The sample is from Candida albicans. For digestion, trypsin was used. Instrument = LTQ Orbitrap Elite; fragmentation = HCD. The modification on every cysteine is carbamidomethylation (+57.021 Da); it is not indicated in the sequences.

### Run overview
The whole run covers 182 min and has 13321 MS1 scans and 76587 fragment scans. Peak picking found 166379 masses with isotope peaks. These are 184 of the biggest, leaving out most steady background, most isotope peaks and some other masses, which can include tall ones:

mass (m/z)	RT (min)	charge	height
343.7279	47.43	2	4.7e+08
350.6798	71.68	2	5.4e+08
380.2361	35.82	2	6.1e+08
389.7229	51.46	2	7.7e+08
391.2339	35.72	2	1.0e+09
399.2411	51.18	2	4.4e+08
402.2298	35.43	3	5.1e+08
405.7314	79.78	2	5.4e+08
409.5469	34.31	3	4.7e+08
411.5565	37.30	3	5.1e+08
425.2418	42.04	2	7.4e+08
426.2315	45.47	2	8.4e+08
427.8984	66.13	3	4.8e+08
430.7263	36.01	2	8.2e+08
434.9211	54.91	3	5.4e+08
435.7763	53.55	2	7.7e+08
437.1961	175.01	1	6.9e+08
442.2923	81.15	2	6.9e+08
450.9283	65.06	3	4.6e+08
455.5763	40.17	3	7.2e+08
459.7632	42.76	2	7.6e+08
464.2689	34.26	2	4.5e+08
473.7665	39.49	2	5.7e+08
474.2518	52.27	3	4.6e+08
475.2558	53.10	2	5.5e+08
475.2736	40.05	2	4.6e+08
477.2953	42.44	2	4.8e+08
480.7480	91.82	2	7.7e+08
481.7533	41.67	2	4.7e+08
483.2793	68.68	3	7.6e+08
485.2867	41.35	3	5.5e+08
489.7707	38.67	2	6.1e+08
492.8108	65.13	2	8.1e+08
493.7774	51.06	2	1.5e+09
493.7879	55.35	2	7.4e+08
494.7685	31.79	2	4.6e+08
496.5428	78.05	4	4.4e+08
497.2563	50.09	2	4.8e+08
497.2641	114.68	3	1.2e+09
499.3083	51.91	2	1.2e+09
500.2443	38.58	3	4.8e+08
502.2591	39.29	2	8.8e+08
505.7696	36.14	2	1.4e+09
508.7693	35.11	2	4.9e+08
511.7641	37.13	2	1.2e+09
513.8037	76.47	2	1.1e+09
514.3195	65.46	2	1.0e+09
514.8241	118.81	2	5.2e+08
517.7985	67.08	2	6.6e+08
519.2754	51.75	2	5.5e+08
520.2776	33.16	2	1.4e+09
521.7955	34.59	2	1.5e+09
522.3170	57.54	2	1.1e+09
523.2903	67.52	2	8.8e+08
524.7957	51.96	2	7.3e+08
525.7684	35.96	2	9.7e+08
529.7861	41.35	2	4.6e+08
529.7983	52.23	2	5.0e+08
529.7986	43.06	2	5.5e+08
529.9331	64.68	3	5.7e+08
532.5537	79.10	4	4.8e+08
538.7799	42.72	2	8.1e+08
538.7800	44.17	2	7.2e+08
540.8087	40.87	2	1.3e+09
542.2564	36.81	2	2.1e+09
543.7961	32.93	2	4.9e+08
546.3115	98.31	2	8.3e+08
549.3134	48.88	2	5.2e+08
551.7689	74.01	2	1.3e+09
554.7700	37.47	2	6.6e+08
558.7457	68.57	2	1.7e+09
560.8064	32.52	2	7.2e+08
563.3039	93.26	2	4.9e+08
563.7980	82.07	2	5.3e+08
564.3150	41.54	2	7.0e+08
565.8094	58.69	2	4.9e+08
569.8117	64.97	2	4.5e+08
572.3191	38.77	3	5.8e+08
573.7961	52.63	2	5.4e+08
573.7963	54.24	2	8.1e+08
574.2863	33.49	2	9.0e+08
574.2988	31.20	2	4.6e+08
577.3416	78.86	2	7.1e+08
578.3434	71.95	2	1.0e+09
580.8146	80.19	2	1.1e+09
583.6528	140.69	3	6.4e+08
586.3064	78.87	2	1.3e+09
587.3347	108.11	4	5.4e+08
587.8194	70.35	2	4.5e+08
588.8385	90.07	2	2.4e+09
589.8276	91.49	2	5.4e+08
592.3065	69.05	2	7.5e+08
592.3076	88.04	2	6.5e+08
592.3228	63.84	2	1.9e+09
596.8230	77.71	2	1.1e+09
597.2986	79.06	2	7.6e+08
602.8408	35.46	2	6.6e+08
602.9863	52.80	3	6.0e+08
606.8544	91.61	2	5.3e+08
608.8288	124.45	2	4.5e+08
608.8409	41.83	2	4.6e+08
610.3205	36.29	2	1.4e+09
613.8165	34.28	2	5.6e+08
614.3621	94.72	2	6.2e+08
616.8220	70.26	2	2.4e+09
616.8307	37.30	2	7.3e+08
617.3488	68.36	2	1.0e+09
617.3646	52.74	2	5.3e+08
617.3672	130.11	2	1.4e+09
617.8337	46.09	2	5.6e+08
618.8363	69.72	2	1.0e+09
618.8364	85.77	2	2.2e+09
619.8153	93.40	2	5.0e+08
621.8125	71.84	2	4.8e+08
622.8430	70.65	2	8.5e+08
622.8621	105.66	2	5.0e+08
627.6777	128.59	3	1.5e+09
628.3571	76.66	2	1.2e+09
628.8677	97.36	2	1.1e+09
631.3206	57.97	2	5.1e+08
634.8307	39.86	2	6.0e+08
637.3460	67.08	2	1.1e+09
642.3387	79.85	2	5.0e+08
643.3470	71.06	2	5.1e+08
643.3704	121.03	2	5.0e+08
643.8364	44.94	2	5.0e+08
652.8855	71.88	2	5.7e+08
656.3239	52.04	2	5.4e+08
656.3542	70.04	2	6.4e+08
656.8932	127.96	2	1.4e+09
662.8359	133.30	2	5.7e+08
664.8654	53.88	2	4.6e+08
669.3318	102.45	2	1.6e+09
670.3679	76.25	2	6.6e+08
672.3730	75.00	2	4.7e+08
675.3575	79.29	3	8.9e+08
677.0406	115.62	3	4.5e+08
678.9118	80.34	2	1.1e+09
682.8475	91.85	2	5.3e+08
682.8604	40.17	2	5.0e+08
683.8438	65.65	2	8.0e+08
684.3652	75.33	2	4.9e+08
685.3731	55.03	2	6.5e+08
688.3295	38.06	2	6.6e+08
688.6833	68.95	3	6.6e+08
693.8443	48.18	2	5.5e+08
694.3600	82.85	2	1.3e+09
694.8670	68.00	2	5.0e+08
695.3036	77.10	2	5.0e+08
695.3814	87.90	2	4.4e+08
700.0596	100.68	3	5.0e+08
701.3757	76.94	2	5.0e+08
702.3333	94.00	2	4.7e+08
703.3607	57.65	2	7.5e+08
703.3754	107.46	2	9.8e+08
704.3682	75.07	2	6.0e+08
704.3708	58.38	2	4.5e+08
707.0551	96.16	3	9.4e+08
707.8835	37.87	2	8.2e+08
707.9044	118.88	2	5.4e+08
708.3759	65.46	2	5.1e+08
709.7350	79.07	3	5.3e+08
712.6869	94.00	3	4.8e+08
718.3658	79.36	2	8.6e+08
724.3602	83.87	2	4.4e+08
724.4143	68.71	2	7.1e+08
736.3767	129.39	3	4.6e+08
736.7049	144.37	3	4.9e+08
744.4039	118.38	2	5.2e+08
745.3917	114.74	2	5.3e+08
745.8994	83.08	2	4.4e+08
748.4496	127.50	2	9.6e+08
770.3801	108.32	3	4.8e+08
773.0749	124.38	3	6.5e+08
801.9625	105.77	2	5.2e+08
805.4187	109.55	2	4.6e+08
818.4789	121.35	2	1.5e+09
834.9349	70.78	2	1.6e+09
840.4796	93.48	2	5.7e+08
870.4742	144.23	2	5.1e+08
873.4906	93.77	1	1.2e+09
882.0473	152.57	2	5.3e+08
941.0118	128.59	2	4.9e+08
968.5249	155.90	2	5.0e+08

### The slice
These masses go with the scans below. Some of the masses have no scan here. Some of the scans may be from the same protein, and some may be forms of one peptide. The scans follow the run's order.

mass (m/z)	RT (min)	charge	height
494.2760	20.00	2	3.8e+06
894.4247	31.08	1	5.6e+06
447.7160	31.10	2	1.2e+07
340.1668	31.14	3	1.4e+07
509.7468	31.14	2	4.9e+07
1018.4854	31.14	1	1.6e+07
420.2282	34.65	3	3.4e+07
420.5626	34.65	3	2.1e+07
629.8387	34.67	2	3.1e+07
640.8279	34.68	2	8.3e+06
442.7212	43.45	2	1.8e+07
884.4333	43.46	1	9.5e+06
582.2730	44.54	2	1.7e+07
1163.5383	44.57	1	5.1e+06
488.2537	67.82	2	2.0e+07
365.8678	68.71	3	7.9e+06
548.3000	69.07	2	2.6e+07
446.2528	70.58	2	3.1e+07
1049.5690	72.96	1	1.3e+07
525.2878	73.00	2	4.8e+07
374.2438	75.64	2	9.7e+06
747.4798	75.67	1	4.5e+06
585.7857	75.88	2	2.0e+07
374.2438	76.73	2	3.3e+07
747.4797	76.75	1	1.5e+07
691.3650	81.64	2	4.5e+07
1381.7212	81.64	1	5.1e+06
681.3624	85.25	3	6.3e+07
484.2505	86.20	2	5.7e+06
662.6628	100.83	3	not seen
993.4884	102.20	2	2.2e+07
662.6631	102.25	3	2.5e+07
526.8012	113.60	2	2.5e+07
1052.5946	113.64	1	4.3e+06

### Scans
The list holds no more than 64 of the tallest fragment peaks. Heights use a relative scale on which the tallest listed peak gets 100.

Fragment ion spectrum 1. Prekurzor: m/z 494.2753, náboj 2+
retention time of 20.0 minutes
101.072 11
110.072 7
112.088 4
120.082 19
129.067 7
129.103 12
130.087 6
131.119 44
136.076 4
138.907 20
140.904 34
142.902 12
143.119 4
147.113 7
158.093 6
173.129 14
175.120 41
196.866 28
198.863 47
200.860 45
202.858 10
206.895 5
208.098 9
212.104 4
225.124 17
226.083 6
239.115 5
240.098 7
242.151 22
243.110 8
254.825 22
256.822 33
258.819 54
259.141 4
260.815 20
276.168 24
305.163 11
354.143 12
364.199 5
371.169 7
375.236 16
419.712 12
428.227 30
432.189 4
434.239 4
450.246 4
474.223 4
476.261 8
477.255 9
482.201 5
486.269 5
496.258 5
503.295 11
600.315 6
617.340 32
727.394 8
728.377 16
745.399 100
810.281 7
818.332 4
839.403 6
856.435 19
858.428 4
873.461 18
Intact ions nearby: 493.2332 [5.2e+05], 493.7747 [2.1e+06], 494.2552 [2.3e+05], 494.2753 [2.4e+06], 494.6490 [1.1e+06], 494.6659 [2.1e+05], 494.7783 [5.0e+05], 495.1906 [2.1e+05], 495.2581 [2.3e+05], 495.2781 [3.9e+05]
Candidates, best first:
  IQQNQVTR picked at isotope +1	firm
What each peak is: [(175.120, "y1"), (276.168, "y2"), (375.236, "y3"), (503.295, "y4"), (617.340, "y5"), (745.399, "y6"), (873.461, "y7"), (242.151, "b2"), (158.093, "y1-17"), (259.141, "y2-17"), (486.269, "y4-17"), (600.315, "y5-17"), (727.394, "y6-18"), (728.377, "y6-17"), (364.199, "y6-18(2+)"), (856.435, "y7-17"), (428.227, "y7-18(2+)"), (225.124, "b2-17"), (371.169, "internal-QQN"), (101.072, "imm. Q"), (112.088, "imm. R-17")]

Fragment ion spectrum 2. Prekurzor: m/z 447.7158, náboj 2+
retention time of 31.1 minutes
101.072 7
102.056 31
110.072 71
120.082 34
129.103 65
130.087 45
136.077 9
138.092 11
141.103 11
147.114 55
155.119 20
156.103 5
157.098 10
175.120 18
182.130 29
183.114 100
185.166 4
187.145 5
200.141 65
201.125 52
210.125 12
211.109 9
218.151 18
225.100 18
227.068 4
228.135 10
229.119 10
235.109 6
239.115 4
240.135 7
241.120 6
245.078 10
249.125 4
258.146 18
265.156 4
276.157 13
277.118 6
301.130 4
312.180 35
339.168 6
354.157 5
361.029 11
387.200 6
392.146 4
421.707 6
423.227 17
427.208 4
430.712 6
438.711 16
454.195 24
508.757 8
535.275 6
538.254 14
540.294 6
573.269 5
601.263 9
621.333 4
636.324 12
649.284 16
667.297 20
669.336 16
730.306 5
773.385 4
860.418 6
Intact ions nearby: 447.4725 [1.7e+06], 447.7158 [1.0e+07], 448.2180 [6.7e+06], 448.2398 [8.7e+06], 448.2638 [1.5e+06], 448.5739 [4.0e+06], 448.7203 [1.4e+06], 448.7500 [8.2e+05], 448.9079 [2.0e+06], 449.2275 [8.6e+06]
Candidates, best first:
  QVEDFEK	firm
What each peak is: [(147.114, "y1"), (276.157, "y2"), (423.227, "y3"), (538.254, "y4"), (667.297, "y5"), (228.135, "b2"), (129.103, "y1-18"), (130.087, "y1-17"), (258.146, "y2-18"), (649.284, "y5-18"), (210.125, "b2-18"), (211.109, "b2-17"), (339.168, "b3-18"), (454.195, "b4-18"), (601.263, "b5-18"), (730.306, "b6-18"), (101.072, "a1"), (200.141, "a2"), (438.711, "p-18(2+)"), (392.146, "internal-EDF"), (102.056, "imm. E"), (120.082, "imm. F")]

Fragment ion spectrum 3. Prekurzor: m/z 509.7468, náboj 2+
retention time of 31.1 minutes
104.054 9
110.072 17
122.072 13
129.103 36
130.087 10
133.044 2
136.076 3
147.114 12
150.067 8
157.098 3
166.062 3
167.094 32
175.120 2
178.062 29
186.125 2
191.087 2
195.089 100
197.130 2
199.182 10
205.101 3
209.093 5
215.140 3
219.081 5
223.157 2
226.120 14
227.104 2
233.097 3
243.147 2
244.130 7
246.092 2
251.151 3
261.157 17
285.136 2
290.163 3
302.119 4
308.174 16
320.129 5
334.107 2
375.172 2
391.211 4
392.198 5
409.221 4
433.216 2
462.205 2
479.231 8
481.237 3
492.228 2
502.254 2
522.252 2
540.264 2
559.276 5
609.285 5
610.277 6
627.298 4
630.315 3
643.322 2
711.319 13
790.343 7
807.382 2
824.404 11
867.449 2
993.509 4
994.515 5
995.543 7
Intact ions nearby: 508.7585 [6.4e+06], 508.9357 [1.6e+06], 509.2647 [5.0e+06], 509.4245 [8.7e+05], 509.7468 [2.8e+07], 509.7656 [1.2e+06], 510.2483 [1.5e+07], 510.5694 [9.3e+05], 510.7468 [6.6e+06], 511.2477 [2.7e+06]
Candidates, best first:
  GHITMSMNK	firm
What each peak is: [(147.114, "y1"), (261.157, "y2"), (392.198, "y3"), (479.231, "y4"), (610.277, "y5"), (711.319, "y6"), (824.404, "y7"), (481.237, "y8(2+)"), (195.089, "b2"), (308.174, "b3"), (409.221, "b4"), (540.264, "b5"), (627.298, "b6"), (129.103, "y1-18"), (130.087, "y1-17"), (243.147, "y2-18"), (244.130, "y2-17"), (375.172, "y3-17"), (462.205, "y4-17"), (807.382, "y7-17"), (290.163, "b3-18"), (391.211, "b4-18"), (522.252, "b5-18"), (609.285, "b6-18"), (167.094, "a2"), (191.087, "internal-MS-28"), (197.130, "internal-IT-18"), (205.101, "internal-TM-28"), (215.140, "internal-IT"), (219.081, "internal-MS"), (223.157, "internal-HI-28"), (233.097, "internal-TM"), (246.092, "internal-MN"), (251.151, "internal-HI"), (302.119, "internal-TMS-18"), (320.129, "internal-TMS"), (433.216, "internal-ITMS"), (104.054, "imm. M"), (110.072, "imm. H")]

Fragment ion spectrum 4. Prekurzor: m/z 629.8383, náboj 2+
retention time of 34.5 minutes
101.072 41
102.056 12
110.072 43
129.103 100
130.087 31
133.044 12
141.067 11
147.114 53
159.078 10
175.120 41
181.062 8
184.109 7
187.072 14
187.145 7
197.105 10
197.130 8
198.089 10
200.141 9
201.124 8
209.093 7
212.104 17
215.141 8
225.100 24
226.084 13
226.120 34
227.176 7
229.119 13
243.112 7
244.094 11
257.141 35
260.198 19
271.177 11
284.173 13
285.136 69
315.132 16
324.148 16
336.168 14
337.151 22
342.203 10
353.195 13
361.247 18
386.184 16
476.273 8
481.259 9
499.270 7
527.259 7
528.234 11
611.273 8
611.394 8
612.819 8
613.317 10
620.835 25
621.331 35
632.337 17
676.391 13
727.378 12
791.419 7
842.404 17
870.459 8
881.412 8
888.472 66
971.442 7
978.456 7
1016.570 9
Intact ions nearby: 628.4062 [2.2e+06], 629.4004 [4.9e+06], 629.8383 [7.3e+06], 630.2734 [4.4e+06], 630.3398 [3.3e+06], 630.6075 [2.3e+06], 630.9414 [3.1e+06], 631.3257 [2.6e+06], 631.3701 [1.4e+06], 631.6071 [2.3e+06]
Candidates, best first:
  QNKPDSLDTLK	firm
What each peak is: [(147.114, "y1"), (260.198, "y2"), (361.247, "y3"), (476.273, "y4"), (676.391, "y6"), (791.419, "y7"), (888.472, "y8"), (1016.570, "y9"), (243.112, "b2"), (129.103, "y1-18"), (130.087, "y1-17"), (870.459, "y8-18"), (225.100, "b2-18"), (226.084, "b2-17"), (353.195, "b3-18"), (881.412, "b8-17"), (101.072, "a1"), (620.835, "p-18(2+)"), (621.331, "p-17(2+)"), (528.234, "internal-PDSLD")]

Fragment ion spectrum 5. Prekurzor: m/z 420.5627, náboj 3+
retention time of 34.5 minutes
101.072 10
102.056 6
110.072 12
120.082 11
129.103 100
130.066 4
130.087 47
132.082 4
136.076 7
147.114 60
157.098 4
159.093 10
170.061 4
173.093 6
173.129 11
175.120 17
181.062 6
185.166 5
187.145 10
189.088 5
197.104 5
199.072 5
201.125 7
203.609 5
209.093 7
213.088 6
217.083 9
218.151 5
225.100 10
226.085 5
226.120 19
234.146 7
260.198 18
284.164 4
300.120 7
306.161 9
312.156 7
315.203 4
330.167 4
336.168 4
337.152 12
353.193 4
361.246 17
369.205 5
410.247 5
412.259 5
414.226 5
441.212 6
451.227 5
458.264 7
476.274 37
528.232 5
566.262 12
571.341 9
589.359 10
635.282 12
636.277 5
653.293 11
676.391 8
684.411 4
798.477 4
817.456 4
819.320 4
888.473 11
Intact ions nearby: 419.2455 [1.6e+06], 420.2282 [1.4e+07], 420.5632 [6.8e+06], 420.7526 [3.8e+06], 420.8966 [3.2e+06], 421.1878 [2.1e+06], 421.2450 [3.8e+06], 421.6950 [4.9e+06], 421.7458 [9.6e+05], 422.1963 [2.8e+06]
Candidates, best first:
  QNKPDSLDTLK picked at isotope +1	firm
What each peak is: [(147.114, "y1"), (260.198, "y2"), (361.246, "y3"), (476.274, "y4"), (589.359, "y5"), (676.391, "y6"), (888.473, "y8"), (129.103, "y1-18"), (130.087, "y1-17"), (458.264, "y4-18"), (225.100, "b2-18"), (226.085, "b2-17"), (353.193, "b3-18"), (226.120, "b4-17(2+)"), (566.262, "b5-17"), (653.293, "b6-17"), (101.072, "a1"), (414.226, "p-18(3+)"), (173.129, "internal-SL-28"), (189.088, "internal-DT-28"), (199.072, "internal-DT-18"), (201.125, "internal-SL"), (213.088, "internal-PD"), (217.083, "internal-DT"), (300.120, "internal-PDS"), (312.156, "internal-LDT-18"), (330.167, "internal-LDT"), (528.232, "internal-PDSLD")]

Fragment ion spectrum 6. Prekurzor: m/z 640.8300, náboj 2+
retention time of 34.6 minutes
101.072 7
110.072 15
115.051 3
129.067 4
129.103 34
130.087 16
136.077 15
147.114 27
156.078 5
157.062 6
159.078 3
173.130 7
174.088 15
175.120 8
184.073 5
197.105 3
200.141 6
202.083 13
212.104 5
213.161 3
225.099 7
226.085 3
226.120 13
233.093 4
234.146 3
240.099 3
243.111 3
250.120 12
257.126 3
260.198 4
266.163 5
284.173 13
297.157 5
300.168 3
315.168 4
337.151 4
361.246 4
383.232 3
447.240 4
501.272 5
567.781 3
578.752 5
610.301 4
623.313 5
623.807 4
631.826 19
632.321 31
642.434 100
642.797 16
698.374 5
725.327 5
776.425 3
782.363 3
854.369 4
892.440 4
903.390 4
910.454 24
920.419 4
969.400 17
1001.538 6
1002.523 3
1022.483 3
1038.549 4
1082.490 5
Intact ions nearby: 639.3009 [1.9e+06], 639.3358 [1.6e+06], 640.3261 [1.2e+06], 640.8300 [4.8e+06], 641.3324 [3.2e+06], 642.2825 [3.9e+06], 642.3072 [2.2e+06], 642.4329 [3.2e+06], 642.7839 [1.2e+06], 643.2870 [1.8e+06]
Relative to scan 4, the neutral mass is about 21.98 Da heavier. Recurring here: scan 4's b2, y1, y2 and y3. Shifted by that mass: that scan's y6 to 698.374, y8 to 910.454, y9 to 1038.549.
Candidates, best first:
  QNKPDSLDTLK + a sodium ion in place of a proton (+21.982 Da) (site open)	good
What each peak is: [(147.114, "y1"), (260.198, "y2"), (361.246, "y3"), (698.374, "y6"), (910.454, "y8"), (1038.549, "y9"), (243.111, "b2"), (920.419, "b8"), (567.781, "b10(2+)"), (129.103, "y1-18"), (130.087, "y1-17"), (892.440, "y8-18"), (225.099, "b2-18"), (226.085, "b2-17"), (903.390, "b8-17"), (101.072, "a1"), (631.826, "p-18(2+)"), (632.321, "p-17(2+)")]

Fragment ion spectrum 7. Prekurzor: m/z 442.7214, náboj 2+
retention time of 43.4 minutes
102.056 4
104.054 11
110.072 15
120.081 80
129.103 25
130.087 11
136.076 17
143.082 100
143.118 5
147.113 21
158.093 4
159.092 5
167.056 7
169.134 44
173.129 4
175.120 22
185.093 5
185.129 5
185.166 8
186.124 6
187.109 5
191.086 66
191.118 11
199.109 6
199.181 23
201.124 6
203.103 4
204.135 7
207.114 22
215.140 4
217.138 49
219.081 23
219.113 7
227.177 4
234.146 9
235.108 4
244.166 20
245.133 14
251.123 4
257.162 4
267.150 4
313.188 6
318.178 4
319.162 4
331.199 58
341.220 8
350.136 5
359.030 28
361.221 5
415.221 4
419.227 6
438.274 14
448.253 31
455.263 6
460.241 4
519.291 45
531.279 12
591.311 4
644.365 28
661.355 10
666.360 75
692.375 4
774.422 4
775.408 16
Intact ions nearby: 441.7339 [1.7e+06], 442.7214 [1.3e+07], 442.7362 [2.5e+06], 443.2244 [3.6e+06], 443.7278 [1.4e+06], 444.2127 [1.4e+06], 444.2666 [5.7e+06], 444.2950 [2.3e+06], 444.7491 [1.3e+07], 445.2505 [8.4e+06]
Candidates, best first:
  SMFASSVR	firm
What each peak is: [(175.120, "y1"), (361.221, "y3"), (448.253, "y4"), (519.291, "y5"), (666.360, "y6"), (219.081, "b2"), (158.093, "y1-17"), (257.162, "y2-17"), (191.086, "a2"), (104.054, "imm. M"), (120.081, "imm. F")]

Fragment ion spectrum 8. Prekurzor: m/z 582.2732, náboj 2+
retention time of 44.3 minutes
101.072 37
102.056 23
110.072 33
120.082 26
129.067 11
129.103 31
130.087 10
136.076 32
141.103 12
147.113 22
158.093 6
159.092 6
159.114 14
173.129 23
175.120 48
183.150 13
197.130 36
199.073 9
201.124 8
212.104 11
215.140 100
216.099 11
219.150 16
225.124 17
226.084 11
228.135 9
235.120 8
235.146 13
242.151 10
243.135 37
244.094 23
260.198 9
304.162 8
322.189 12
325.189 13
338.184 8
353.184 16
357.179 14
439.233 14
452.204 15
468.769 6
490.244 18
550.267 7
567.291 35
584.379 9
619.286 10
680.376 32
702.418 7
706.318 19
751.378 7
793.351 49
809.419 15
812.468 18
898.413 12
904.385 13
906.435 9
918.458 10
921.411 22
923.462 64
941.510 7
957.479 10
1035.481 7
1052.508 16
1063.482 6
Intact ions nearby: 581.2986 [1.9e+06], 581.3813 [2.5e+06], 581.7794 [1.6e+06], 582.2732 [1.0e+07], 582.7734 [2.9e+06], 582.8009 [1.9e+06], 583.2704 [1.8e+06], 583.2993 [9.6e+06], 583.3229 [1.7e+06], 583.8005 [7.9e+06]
Candidates, best first:
  ELQSSEWER	firm
What each peak is: [(175.120, "y1"), (304.162, "y2"), (490.244, "y3"), (619.286, "y4"), (706.318, "y5"), (793.351, "y6"), (921.411, "y7"), (243.135, "b2"), (158.093, "y1-17"), (904.385, "y7-17"), (452.204, "y7-18(2+)"), (225.124, "b2-18"), (353.184, "b3-18"), (102.056, "a1"), (215.140, "a2"), (101.072, "imm. Q"), (159.092, "imm. W")]

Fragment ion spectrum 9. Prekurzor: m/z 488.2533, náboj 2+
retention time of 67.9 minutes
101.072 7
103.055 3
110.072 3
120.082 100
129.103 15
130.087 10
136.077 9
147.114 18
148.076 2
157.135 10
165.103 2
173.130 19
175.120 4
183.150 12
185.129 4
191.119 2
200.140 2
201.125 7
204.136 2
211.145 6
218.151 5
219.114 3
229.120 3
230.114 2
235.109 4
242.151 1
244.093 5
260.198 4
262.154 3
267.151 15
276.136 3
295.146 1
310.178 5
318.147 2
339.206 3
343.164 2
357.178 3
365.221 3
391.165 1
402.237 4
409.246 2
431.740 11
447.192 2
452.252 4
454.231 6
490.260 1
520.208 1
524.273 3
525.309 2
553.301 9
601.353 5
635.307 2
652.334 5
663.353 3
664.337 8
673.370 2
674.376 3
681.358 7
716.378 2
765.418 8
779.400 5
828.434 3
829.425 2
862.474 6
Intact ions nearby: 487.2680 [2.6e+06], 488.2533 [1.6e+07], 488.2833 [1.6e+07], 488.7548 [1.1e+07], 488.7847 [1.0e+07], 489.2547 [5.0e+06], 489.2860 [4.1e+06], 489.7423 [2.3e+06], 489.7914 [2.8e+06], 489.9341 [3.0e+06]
Candidates, best first:
  FFQTSFAK	firm
What each peak is: [(147.114, "y1"), (218.151, "y2"), (365.221, "y3"), (452.252, "y4"), (553.301, "y5"), (681.358, "y6"), (828.434, "y7"), (295.146, "b2"), (129.103, "y1-18"), (130.087, "y1-17"), (200.140, "y2-18"), (201.125, "y2-17"), (663.353, "y6-18"), (664.337, "y6-17"), (267.151, "a2"), (191.119, "internal-FA-28"), (219.114, "internal-FA"), (230.114, "internal-QT"), (235.109, "internal-SF"), (276.136, "internal-FQ"), (101.072, "imm. Q"), (120.082, "imm. F")]

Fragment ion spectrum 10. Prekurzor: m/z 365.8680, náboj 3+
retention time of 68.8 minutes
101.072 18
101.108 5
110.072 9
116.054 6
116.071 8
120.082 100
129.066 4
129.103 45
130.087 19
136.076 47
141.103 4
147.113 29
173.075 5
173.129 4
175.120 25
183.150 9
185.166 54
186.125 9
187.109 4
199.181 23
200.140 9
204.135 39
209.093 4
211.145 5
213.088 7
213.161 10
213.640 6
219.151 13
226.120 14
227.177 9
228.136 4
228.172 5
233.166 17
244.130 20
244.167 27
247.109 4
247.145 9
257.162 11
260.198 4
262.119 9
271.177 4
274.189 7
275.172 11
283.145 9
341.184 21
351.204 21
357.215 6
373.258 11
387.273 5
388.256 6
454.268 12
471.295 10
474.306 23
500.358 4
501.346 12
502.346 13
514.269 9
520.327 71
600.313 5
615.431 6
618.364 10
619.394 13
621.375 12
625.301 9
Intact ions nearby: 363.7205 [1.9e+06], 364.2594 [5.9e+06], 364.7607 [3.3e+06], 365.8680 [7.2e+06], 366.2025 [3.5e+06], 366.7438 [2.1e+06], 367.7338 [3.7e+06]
Candidates, best first:
  KDPLQYFGK	firm
What each peak is: [(147.113, "y1"), (204.135, "y2"), (351.204, "y3"), (514.269, "y4"), (244.130, "b2"), (341.184, "b3"), (454.268, "b4"), (129.103, "y1-18"), (130.087, "y1-17"), (186.125, "y2-18"), (187.109, "y2-17"), (625.301, "y5-17"), (226.120, "b2-18"), (101.108, "a1"), (101.072, "imm. Q"), (120.082, "imm. F"), (136.076, "imm. Y")]

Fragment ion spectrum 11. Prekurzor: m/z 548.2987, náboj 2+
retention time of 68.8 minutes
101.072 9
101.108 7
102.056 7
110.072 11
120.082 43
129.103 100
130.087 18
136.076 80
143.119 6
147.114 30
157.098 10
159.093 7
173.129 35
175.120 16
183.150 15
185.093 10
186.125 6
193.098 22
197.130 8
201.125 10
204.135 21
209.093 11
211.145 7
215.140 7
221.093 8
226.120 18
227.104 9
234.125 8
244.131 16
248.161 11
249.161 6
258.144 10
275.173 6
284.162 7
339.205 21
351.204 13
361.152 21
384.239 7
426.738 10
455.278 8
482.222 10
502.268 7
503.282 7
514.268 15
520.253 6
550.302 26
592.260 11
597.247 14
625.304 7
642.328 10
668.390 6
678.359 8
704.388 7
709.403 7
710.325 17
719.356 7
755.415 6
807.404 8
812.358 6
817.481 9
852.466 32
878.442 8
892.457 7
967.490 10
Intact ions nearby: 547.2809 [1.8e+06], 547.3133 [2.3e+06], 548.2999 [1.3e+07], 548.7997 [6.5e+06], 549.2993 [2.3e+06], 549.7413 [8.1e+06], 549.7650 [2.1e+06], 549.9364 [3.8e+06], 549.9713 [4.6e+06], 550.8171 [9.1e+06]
Same neutral mass as scan 10, at another charge and at about the same time. Recurring here: that scan's b2, y1, y2, y3 and y4.
Candidates, best first:
  KDPLQYFGK	firm
What each peak is: [(147.114, "y1"), (204.135, "y2"), (351.204, "y3"), (514.268, "y4"), (642.328, "y5"), (755.415, "y6"), (852.466, "y7"), (426.738, "y7(2+)"), (967.490, "y8"), (244.131, "b2"), (892.457, "b7"), (129.103, "y1-18"), (130.087, "y1-17"), (186.125, "y2-18"), (625.304, "y5-17"), (226.120, "b2-18"), (227.104, "b2-17"), (101.108, "a1"), (339.205, "internal-PLQ"), (502.268, "internal-PLQY"), (101.072, "imm. Q"), (120.082, "imm. F"), (136.076, "imm. Y")]

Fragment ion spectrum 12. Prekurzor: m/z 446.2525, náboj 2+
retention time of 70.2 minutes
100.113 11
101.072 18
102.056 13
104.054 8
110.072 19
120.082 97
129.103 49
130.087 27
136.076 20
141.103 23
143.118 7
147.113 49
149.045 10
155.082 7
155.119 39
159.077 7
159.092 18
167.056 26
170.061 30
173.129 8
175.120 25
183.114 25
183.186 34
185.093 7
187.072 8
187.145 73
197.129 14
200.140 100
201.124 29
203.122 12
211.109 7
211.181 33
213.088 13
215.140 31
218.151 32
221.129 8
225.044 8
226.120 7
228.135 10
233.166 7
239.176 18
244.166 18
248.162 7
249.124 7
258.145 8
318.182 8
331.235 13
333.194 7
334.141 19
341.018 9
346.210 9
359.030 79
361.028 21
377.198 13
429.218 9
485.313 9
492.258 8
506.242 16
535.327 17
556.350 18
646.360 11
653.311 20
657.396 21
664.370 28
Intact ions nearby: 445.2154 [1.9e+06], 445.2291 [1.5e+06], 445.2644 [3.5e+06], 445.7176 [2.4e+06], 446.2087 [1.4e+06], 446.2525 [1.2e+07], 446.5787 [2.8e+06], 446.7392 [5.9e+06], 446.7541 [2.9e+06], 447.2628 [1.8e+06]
Candidates, best first:
  NIEGFLAK	firm
What each peak is: [(147.113, "y1"), (218.151, "y2"), (331.235, "y3"), (535.327, "y5"), (664.370, "y6"), (228.135, "b2"), (129.103, "y1-18"), (130.087, "y1-17"), (201.124, "y2-17"), (646.360, "y6-18"), (211.109, "b2-17"), (200.140, "a2"), (318.182, "internal-GFL"), (334.141, "internal-EGF"), (102.056, "imm. E"), (120.082, "imm. F")]

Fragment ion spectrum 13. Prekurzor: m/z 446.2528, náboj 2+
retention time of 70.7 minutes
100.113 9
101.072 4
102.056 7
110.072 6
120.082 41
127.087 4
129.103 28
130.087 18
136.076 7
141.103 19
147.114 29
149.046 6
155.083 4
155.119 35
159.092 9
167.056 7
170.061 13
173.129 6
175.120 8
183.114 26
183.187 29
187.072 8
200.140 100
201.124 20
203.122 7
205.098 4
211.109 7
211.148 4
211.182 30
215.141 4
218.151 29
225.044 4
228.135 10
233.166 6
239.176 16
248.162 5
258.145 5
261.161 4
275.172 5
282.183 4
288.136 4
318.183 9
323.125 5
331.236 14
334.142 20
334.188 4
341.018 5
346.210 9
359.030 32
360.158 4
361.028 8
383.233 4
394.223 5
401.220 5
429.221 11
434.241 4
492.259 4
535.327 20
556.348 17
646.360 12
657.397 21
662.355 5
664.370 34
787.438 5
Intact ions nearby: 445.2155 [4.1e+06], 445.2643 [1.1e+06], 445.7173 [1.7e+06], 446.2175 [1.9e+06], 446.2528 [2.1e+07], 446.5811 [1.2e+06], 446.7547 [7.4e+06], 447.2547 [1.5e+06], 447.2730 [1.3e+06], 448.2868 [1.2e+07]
Same precursor as scan 12. Recurring here: that scan's b2, y1, y2, y3, y5 and y6.
Candidates, best first:
  NIEGFLAK	firm
What each peak is: [(147.114, "y1"), (218.151, "y2"), (331.236, "y3"), (535.327, "y5"), (664.370, "y6"), (228.135, "b2"), (129.103, "y1-18"), (130.087, "y1-17"), (201.124, "y2-17"), (646.360, "y6-18"), (211.109, "b2-17"), (200.140, "a2"), (318.183, "internal-GFL"), (334.142, "internal-EGF"), (102.056, "imm. E"), (120.082, "imm. F")]

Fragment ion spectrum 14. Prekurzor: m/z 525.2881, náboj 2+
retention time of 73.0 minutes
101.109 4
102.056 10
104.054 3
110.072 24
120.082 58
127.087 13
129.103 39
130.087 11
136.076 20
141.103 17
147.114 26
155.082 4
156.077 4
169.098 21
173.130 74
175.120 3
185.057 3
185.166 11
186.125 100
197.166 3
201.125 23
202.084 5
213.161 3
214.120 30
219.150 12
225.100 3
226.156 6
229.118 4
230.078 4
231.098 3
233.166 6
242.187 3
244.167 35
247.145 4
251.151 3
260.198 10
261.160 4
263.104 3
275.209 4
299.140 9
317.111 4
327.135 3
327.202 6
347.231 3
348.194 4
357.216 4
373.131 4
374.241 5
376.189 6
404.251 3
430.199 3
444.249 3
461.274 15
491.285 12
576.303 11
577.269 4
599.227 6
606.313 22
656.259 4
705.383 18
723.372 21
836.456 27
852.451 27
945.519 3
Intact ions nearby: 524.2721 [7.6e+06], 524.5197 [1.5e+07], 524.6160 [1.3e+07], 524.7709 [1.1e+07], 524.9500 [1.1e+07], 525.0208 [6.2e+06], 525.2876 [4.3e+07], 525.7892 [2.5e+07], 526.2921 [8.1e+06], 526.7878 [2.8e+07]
Candidates, best first:
  NVLFDSNLK	firm
What each peak is: [(147.114, "y1"), (260.198, "y2"), (374.241, "y3"), (461.274, "y4"), (576.303, "y5"), (723.372, "y6"), (836.456, "y7"), (214.120, "b2"), (327.202, "b3"), (129.103, "y1-18"), (130.087, "y1-17"), (242.187, "y2-18"), (357.216, "y3-17"), (444.249, "y4-17"), (186.125, "a2"), (317.111, "internal-DSN"), (376.189, "internal-LFD"), (430.199, "internal-DSNL"), (101.109, "imm. K"), (120.082, "imm. F")]

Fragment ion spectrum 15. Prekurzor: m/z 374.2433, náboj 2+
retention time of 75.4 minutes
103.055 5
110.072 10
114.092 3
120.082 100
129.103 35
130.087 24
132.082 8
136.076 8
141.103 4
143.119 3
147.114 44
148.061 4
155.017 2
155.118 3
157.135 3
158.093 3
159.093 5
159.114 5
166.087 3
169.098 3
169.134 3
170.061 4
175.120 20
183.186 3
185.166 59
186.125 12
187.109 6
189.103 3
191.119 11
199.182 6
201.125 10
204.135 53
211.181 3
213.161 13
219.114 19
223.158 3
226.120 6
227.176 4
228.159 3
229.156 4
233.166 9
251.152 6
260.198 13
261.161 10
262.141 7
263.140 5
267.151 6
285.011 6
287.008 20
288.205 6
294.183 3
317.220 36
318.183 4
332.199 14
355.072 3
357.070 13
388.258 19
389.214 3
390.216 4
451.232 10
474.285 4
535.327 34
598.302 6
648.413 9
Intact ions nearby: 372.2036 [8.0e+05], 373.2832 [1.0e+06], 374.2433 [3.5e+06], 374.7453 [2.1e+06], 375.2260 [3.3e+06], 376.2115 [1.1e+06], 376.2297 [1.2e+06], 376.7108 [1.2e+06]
Candidates, best first:
  VLFALGK	firm
What each peak is: [(147.114, "y1"), (204.135, "y2"), (317.220, "y3"), (388.258, "y4"), (535.327, "y5"), (648.413, "y6"), (213.161, "b2"), (129.103, "y1-18"), (130.087, "y1-17"), (186.125, "y2-18"), (187.109, "y2-17"), (185.166, "a2"), (191.119, "internal-FA-28"), (219.114, "internal-FA"), (233.166, "internal-LF-28"), (261.161, "internal-LF"), (332.199, "internal-LFA"), (120.082, "imm. F")]

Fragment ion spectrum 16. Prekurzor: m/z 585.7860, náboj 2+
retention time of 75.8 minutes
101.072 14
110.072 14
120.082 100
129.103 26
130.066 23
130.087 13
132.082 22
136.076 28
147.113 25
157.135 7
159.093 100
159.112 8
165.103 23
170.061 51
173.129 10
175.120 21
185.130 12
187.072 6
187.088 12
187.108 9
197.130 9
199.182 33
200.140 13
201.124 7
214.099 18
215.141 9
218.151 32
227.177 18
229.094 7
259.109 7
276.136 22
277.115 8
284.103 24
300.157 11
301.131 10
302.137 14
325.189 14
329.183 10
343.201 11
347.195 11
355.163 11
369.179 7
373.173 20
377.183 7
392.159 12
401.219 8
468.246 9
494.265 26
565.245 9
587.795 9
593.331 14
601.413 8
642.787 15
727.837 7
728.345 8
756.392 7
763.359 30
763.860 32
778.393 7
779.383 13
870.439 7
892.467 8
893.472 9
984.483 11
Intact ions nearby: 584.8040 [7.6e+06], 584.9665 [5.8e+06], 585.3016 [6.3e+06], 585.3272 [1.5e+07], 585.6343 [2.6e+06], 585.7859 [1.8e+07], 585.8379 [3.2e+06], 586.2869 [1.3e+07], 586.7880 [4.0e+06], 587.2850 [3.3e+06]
Candidates, best first:
  WNNYVFEAK	firm
What each peak is: [(147.113, "y1"), (218.151, "y2"), (347.195, "y3"), (494.265, "y4"), (593.331, "y5"), (756.392, "y6"), (870.439, "y7"), (984.483, "y8"), (301.131, "b2"), (129.103, "y1-18"), (130.087, "y1-17"), (200.140, "y2-18"), (201.124, "y2-17"), (329.183, "y3-18"), (284.103, "b2-17"), (377.183, "internal-NYV"), (392.159, "internal-NNY"), (120.082, "imm. F"), (136.076, "imm. Y"), (159.093, "imm. W")]

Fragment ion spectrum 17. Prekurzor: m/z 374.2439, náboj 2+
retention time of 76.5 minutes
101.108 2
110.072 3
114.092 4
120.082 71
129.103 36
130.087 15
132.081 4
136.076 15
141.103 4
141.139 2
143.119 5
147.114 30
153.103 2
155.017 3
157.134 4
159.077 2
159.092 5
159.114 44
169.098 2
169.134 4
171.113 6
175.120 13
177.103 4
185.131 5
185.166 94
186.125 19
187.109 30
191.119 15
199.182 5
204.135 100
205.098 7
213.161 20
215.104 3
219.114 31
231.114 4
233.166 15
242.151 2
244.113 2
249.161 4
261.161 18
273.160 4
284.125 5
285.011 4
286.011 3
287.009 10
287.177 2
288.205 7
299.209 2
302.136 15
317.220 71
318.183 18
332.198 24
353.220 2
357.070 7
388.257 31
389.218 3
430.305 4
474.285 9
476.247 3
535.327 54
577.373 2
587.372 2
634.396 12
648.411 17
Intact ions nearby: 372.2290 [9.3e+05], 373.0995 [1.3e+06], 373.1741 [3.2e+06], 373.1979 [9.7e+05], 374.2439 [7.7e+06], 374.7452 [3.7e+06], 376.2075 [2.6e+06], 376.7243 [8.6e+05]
Same precursor as scan 15. Recurring here: that scan's b2, y1, y2, y3, y4, y5 and y6.
Candidates, best first:
  VLFALGK	firm
What each peak is: [(147.114, "y1"), (204.135, "y2"), (317.220, "y3"), (388.257, "y4"), (535.327, "y5"), (648.411, "y6"), (213.161, "b2"), (129.103, "y1-18"), (130.087, "y1-17"), (186.125, "y2-18"), (187.109, "y2-17"), (299.209, "y3-18"), (185.166, "a2"), (143.119, "internal-LG-28"), (157.134, "internal-AL-28"), (171.113, "internal-LG"), (185.131, "internal-AL"), (191.119, "internal-FA-28"), (219.114, "internal-FA"), (233.166, "internal-LF-28"), (242.151, "internal-ALG"), (261.161, "internal-LF"), (332.198, "internal-LFA"), (389.218, "internal-FALG"), (101.108, "imm. K"), (120.082, "imm. F")]

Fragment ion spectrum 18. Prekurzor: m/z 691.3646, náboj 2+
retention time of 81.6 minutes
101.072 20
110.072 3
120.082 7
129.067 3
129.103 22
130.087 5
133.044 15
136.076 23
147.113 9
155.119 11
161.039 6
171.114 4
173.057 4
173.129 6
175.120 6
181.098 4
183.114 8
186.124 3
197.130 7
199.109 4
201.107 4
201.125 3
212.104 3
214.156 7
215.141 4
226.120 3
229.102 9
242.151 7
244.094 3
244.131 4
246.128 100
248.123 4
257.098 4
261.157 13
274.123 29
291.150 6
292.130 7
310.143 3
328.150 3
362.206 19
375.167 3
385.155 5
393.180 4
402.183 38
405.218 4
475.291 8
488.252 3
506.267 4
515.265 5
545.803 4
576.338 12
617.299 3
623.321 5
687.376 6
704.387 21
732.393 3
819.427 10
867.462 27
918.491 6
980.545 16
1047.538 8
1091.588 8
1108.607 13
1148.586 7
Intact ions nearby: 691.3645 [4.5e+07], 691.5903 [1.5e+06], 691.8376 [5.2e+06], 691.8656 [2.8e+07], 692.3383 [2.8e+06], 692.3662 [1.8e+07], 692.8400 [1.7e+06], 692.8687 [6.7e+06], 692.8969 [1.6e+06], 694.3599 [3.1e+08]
Candidates, best first:
  CLQIYQTLTNK	firm
What each peak is: [(147.113, "y1"), (261.157, "y2"), (362.206, "y3"), (475.291, "y4"), (576.338, "y5"), (867.462, "y7"), (980.545, "y8"), (1108.607, "y9"), (274.123, "b2"), (402.183, "b3"), (515.265, "b4"), (129.103, "y1-18"), (130.087, "y1-17"), (244.131, "y2-17"), (687.376, "y6-17"), (1091.588, "y9-17"), (545.803, "y9-18(2+)"), (385.155, "b3-17"), (133.044, "a1"), (246.128, "a2"), (197.130, "internal-TL-18"), (214.156, "internal-LQ-28"), (215.141, "internal-TL"), (242.151, "internal-LQ"), (292.130, "internal-YQ"), (375.167, "internal-YQT-18"), (393.180, "internal-YQT"), (405.218, "internal-QIY"), (506.267, "internal-IYQT"), (101.072, "imm. Q"), (136.076, "imm. Y")]

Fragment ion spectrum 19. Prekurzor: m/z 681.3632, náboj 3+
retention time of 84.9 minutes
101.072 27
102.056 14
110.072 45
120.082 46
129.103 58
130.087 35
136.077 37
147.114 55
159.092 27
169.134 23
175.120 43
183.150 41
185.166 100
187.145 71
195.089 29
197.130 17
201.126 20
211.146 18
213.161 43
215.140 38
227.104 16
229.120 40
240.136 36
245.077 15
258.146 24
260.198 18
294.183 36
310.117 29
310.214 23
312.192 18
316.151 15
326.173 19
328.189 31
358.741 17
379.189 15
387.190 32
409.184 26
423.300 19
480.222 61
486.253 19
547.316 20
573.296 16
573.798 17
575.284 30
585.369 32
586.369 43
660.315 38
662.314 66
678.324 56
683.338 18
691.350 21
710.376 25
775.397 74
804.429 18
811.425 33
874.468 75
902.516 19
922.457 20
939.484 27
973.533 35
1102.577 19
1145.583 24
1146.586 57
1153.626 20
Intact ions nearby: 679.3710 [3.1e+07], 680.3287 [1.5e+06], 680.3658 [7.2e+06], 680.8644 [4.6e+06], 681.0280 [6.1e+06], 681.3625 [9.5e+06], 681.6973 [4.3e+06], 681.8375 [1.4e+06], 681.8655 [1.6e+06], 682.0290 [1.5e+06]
Candidates, best first:
  GHDVAPTPITLQTYGTLEK picked at isotope +1	firm
What each peak is: [(147.114, "y1"), (547.316, "y5"), (710.376, "y6"), (811.425, "y7"), (939.484, "y8"), (1153.626, "y10"), (195.089, "b2"), (310.117, "b3"), (409.184, "b4"), (480.222, "b5"), (678.324, "b7"), (129.103, "y1-18"), (130.087, "y1-17"), (258.146, "y2-18"), (922.457, "y8-17"), (660.315, "b7-18"), (379.189, "b8-18(2+)"), (486.253, "b10-18(2+)"), (874.468, "b17-18(2+)"), (294.183, "internal-TPI-18"), (312.192, "internal-TPI"), (101.072, "imm. Q"), (102.056, "imm. E"), (110.072, "imm. H"), (136.077, "imm. Y")]

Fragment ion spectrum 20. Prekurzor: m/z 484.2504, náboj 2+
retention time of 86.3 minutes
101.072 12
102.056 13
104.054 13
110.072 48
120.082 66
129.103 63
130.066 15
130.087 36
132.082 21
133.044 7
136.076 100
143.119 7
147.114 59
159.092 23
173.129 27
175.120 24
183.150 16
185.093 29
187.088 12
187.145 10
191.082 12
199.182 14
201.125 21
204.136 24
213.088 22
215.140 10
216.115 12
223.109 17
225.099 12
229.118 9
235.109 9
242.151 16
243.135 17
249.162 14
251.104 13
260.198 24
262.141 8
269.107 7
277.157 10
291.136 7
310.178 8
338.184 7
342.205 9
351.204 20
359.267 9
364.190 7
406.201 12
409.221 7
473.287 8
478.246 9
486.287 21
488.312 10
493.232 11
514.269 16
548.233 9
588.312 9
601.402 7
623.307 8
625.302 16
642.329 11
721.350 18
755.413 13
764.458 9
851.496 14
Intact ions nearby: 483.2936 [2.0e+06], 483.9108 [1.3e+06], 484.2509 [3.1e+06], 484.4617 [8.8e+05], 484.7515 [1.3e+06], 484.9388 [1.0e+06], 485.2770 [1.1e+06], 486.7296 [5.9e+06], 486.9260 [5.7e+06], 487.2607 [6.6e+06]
Relative to scan 10, the neutral mass is about 128.10 Da lighter. Recurring here: that scan's y1, y2, y3 and y4. Shifted by that mass: that scan's b3 to 213.088 (b2 here).
Candidates, best first:
  DPLQYFGK	firm
What each peak is: [(147.114, "y1"), (204.136, "y2"), (351.204, "y3"), (514.269, "y4"), (642.329, "y5"), (755.413, "y6"), (213.088, "b2"), (129.103, "y1-18"), (130.087, "y1-17"), (625.302, "y5-17"), (185.093, "a2"), (101.072, "imm. Q"), (120.082, "imm. F"), (136.076, "imm. Y")]
Apparently also in the isolation window: LSYIEVLK/2 at m/z 482.79, with b2 201.125, y2 260.198, y3 359.267, b3 364.190, y4 488.312, y6 764.458, y7 851.496

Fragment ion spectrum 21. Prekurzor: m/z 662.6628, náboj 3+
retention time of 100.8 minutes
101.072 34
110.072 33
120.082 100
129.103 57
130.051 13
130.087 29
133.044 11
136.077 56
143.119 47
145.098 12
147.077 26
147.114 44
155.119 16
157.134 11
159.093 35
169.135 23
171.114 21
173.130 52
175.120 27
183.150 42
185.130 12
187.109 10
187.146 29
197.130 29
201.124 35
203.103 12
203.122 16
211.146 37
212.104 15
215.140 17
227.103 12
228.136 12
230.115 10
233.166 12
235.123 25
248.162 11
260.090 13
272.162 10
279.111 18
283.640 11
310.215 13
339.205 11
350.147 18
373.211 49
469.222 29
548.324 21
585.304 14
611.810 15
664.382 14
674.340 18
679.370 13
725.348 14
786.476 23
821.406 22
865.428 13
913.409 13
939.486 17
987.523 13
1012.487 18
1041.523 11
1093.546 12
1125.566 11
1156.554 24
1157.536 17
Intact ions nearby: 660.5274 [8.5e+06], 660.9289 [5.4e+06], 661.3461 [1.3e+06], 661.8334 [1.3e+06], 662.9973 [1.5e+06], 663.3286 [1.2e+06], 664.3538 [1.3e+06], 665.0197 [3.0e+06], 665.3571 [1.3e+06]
Candidates, best first:
  HPSFPLQSGDVFSVDPEK	good
What each peak is: [(147.114, "y1"), (373.211, "y3"), (187.109, "y3(2+)"), (674.340, "y6"), (821.406, "y7"), (235.123, "b2"), (469.222, "b4"), (283.640, "b5(2+)"), (129.103, "y1-18"), (130.087, "y1-17"), (260.090, "internal-SGD"), (339.205, "internal-PLQ"), (101.072, "imm. Q"), (110.072, "imm. H"), (120.082, "imm. F")]

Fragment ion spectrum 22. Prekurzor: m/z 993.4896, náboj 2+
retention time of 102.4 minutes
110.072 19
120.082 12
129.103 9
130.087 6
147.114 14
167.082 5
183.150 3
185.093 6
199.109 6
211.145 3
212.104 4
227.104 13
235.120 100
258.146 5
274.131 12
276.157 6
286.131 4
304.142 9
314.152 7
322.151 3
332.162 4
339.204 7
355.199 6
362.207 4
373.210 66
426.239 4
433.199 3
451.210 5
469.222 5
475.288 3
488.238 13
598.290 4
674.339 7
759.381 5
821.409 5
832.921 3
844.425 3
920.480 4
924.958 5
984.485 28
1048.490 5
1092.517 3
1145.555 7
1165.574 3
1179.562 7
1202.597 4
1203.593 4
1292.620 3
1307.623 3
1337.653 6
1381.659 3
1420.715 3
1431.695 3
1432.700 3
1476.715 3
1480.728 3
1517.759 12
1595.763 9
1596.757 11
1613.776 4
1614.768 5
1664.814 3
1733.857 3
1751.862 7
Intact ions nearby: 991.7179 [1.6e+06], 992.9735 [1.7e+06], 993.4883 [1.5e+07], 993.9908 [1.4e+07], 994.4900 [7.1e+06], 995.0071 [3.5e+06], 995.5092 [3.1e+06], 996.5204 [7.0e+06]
The same neutral mass as scan 21, at another charge, but 2 min later. The peaks in common include that scan's b2, b4, y1, y3, y6 and y7.
Candidates, best first:
  HPSFPLQSGDVFSVDPEK	firm
What each peak is: [(147.114, "y1"), (276.157, "y2"), (373.210, "y3"), (488.238, "y4"), (674.339, "y6"), (821.409, "y7"), (920.480, "y8"), (1092.517, "y10"), (1179.562, "y11"), (1307.623, "y12"), (1420.715, "y13"), (1517.759, "y14"), (759.381, "y14(2+)"), (1664.814, "y15"), (832.921, "y15(2+)"), (1751.862, "y16"), (924.958, "y17(2+)"), (235.120, "b2"), (322.151, "b3"), (469.222, "b4"), (1165.574, "b11"), (1613.776, "b15"), (129.103, "y1-18"), (130.087, "y1-17"), (258.146, "y2-18"), (355.199, "y3-18"), (1733.857, "y16-18"), (304.142, "b3-18"), (451.210, "b4-18"), (1048.490, "b10-18"), (1381.659, "b13-18"), (1480.728, "b14-18"), (1595.763, "b15-18"), (1596.757, "b15-17"), (984.485, "p-18(2+)"), (167.082, "internal-PS-18"), (183.150, "internal-PL-28"), (185.093, "internal-PS"), (199.109, "internal-PE-28"), (211.145, "internal-PL"), (227.104, "internal-PE"), (314.152, "internal-PSF-18"), (332.162, "internal-PSF"), (339.204, "internal-PLQ"), (426.239, "internal-PLQS"), (598.290, "internal-PLQSGD"), (110.072, "imm. H"), (120.082, "imm. F"), (1614.768, "b15 iso1")]

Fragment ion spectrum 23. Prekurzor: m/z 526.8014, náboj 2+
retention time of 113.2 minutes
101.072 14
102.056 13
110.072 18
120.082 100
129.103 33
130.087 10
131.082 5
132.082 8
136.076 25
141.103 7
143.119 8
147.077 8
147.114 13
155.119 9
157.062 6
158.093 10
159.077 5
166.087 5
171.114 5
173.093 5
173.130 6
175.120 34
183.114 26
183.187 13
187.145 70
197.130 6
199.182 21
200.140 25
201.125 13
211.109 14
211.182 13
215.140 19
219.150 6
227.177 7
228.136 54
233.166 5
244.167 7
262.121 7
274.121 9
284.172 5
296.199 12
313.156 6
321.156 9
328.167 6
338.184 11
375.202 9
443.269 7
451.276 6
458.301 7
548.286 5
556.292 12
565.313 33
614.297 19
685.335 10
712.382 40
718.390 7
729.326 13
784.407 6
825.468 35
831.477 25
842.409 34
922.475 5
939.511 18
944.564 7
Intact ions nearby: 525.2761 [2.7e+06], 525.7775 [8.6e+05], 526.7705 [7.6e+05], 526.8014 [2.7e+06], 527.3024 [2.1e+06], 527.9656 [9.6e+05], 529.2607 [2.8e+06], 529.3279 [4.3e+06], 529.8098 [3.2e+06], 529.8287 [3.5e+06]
Candidates, best first:
  LNLFNIYR	firm
What each peak is: [(175.120, "y1"), (338.184, "y2"), (565.313, "y4"), (712.382, "y5"), (825.468, "y6"), (939.511, "y7"), (228.136, "b2"), (158.093, "y1-17"), (321.156, "y2-17"), (548.286, "y4-17"), (922.475, "y7-17"), (211.109, "b2-17"), (200.140, "a2"), (262.121, "internal-FN"), (375.202, "internal-NLF"), (120.082, "imm. F"), (136.076, "imm. Y")]

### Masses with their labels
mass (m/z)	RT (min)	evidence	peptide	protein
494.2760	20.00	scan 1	IQQNQVTR picked at isotope +1	Small ribosomal subunit protein uS4m (Q5A6Q6)
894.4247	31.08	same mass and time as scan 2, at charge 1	QVEDFEK	Small ribosomal subunit protein uS4m (Q5A6Q6)
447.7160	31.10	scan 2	QVEDFEK	Small ribosomal subunit protein uS4m (Q5A6Q6)
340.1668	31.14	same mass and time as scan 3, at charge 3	GHITMSMNK	Small ribosomal subunit protein uS4m (Q5A6Q6)
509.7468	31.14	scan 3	GHITMSMNK	Small ribosomal subunit protein uS4m (Q5A6Q6)
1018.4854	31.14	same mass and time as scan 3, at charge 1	GHITMSMNK	Small ribosomal subunit protein uS4m (Q5A6Q6)
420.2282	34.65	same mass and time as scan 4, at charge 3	QNKPDSLDTLK	Small ribosomal subunit protein uS4m (Q5A6Q6)
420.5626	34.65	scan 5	QNKPDSLDTLK picked at isotope +1	Small ribosomal subunit protein uS4m (Q5A6Q6)
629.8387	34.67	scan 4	QNKPDSLDTLK	Small ribosomal subunit protein uS4m (Q5A6Q6)
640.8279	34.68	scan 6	QNKPDSLDTLK, carrying a sodium ion in place of a proton (+21.982 Da) at an undetermined site	Small ribosomal subunit protein uS4m (Q5A6Q6)
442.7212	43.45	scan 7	SMFASSVR	Small ribosomal subunit protein uS4m (Q5A6Q6)
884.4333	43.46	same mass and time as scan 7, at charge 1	SMFASSVR	Small ribosomal subunit protein uS4m (Q5A6Q6)
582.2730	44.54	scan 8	ELQSSEWER	Small ribosomal subunit protein uS4m (Q5A6Q6)
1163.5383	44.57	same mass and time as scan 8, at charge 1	ELQSSEWER	Small ribosomal subunit protein uS4m (Q5A6Q6)
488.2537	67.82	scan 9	FFQTSFAK	Small ribosomal subunit protein uS4m (Q5A6Q6)
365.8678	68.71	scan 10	KDPLQYFGK	Small ribosomal subunit protein uS4m (Q5A6Q6)
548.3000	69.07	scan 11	KDPLQYFGK	Small ribosomal subunit protein uS4m (Q5A6Q6)
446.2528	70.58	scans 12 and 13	NIEGFLAK	Small ribosomal subunit protein uS4m (Q5A6Q6)
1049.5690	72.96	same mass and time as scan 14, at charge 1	NVLFDSNLK	Small ribosomal subunit protein uS4m (Q5A6Q6)
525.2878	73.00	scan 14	NVLFDSNLK	Small ribosomal subunit protein uS4m (Q5A6Q6)
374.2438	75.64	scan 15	VLFALGK	Small ribosomal subunit protein uS4m (Q5A6Q6)
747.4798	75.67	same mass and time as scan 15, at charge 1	VLFALGK	Small ribosomal subunit protein uS4m (Q5A6Q6)
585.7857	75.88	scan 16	WNNYVFEAK	Small ribosomal subunit protein uS4m (Q5A6Q6)
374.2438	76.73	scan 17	VLFALGK	Small ribosomal subunit protein uS4m (Q5A6Q6)
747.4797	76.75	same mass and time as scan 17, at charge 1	VLFALGK	Small ribosomal subunit protein uS4m (Q5A6Q6)
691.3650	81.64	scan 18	CLQIYQTLTNK	Small ribosomal subunit protein uS4m (Q5A6Q6)
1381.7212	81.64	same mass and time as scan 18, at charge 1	CLQIYQTLTNK	Small ribosomal subunit protein uS4m (Q5A6Q6)
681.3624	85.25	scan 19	GHDVAPTPITLQTYGTLEK picked at isotope +1	Small ribosomal subunit protein uS4m (Q5A6Q6)
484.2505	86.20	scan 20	DPLQYFGK	Small ribosomal subunit protein uS4m (Q5A6Q6)
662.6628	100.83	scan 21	HPSFPLQSGDVFSVDPEK	Small ribosomal subunit protein uS4m (Q5A6Q6)
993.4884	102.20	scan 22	HPSFPLQSGDVFSVDPEK	Small ribosomal subunit protein uS4m (Q5A6Q6)
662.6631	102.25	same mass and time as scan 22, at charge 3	HPSFPLQSGDVFSVDPEK	Small ribosomal subunit protein uS4m (Q5A6Q6)
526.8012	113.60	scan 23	LNLFNIYR	Small ribosomal subunit protein uS4m (Q5A6Q6)
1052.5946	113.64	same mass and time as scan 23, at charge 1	LNLFNIYR	Small ribosomal subunit protein uS4m (Q5A6Q6)

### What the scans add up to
- Scans 1, 2, 3, 4, 5, 6, 7, 8, 9, 10, 11, 12, 13, 14, 15, 16, 17, 18, 19, 20, 21, 22 and 23: 17 peptides of Small ribosomal subunit protein uS4m (CAALFM_CR04140WA, Q5A6Q6). These scans cover residues 14-39, 67-75, 86-104, 113-120, 140-164, 183-191, 202-219, 233-240, 274-284, 296-303, 324-332 and 348-355 of its 461 residues.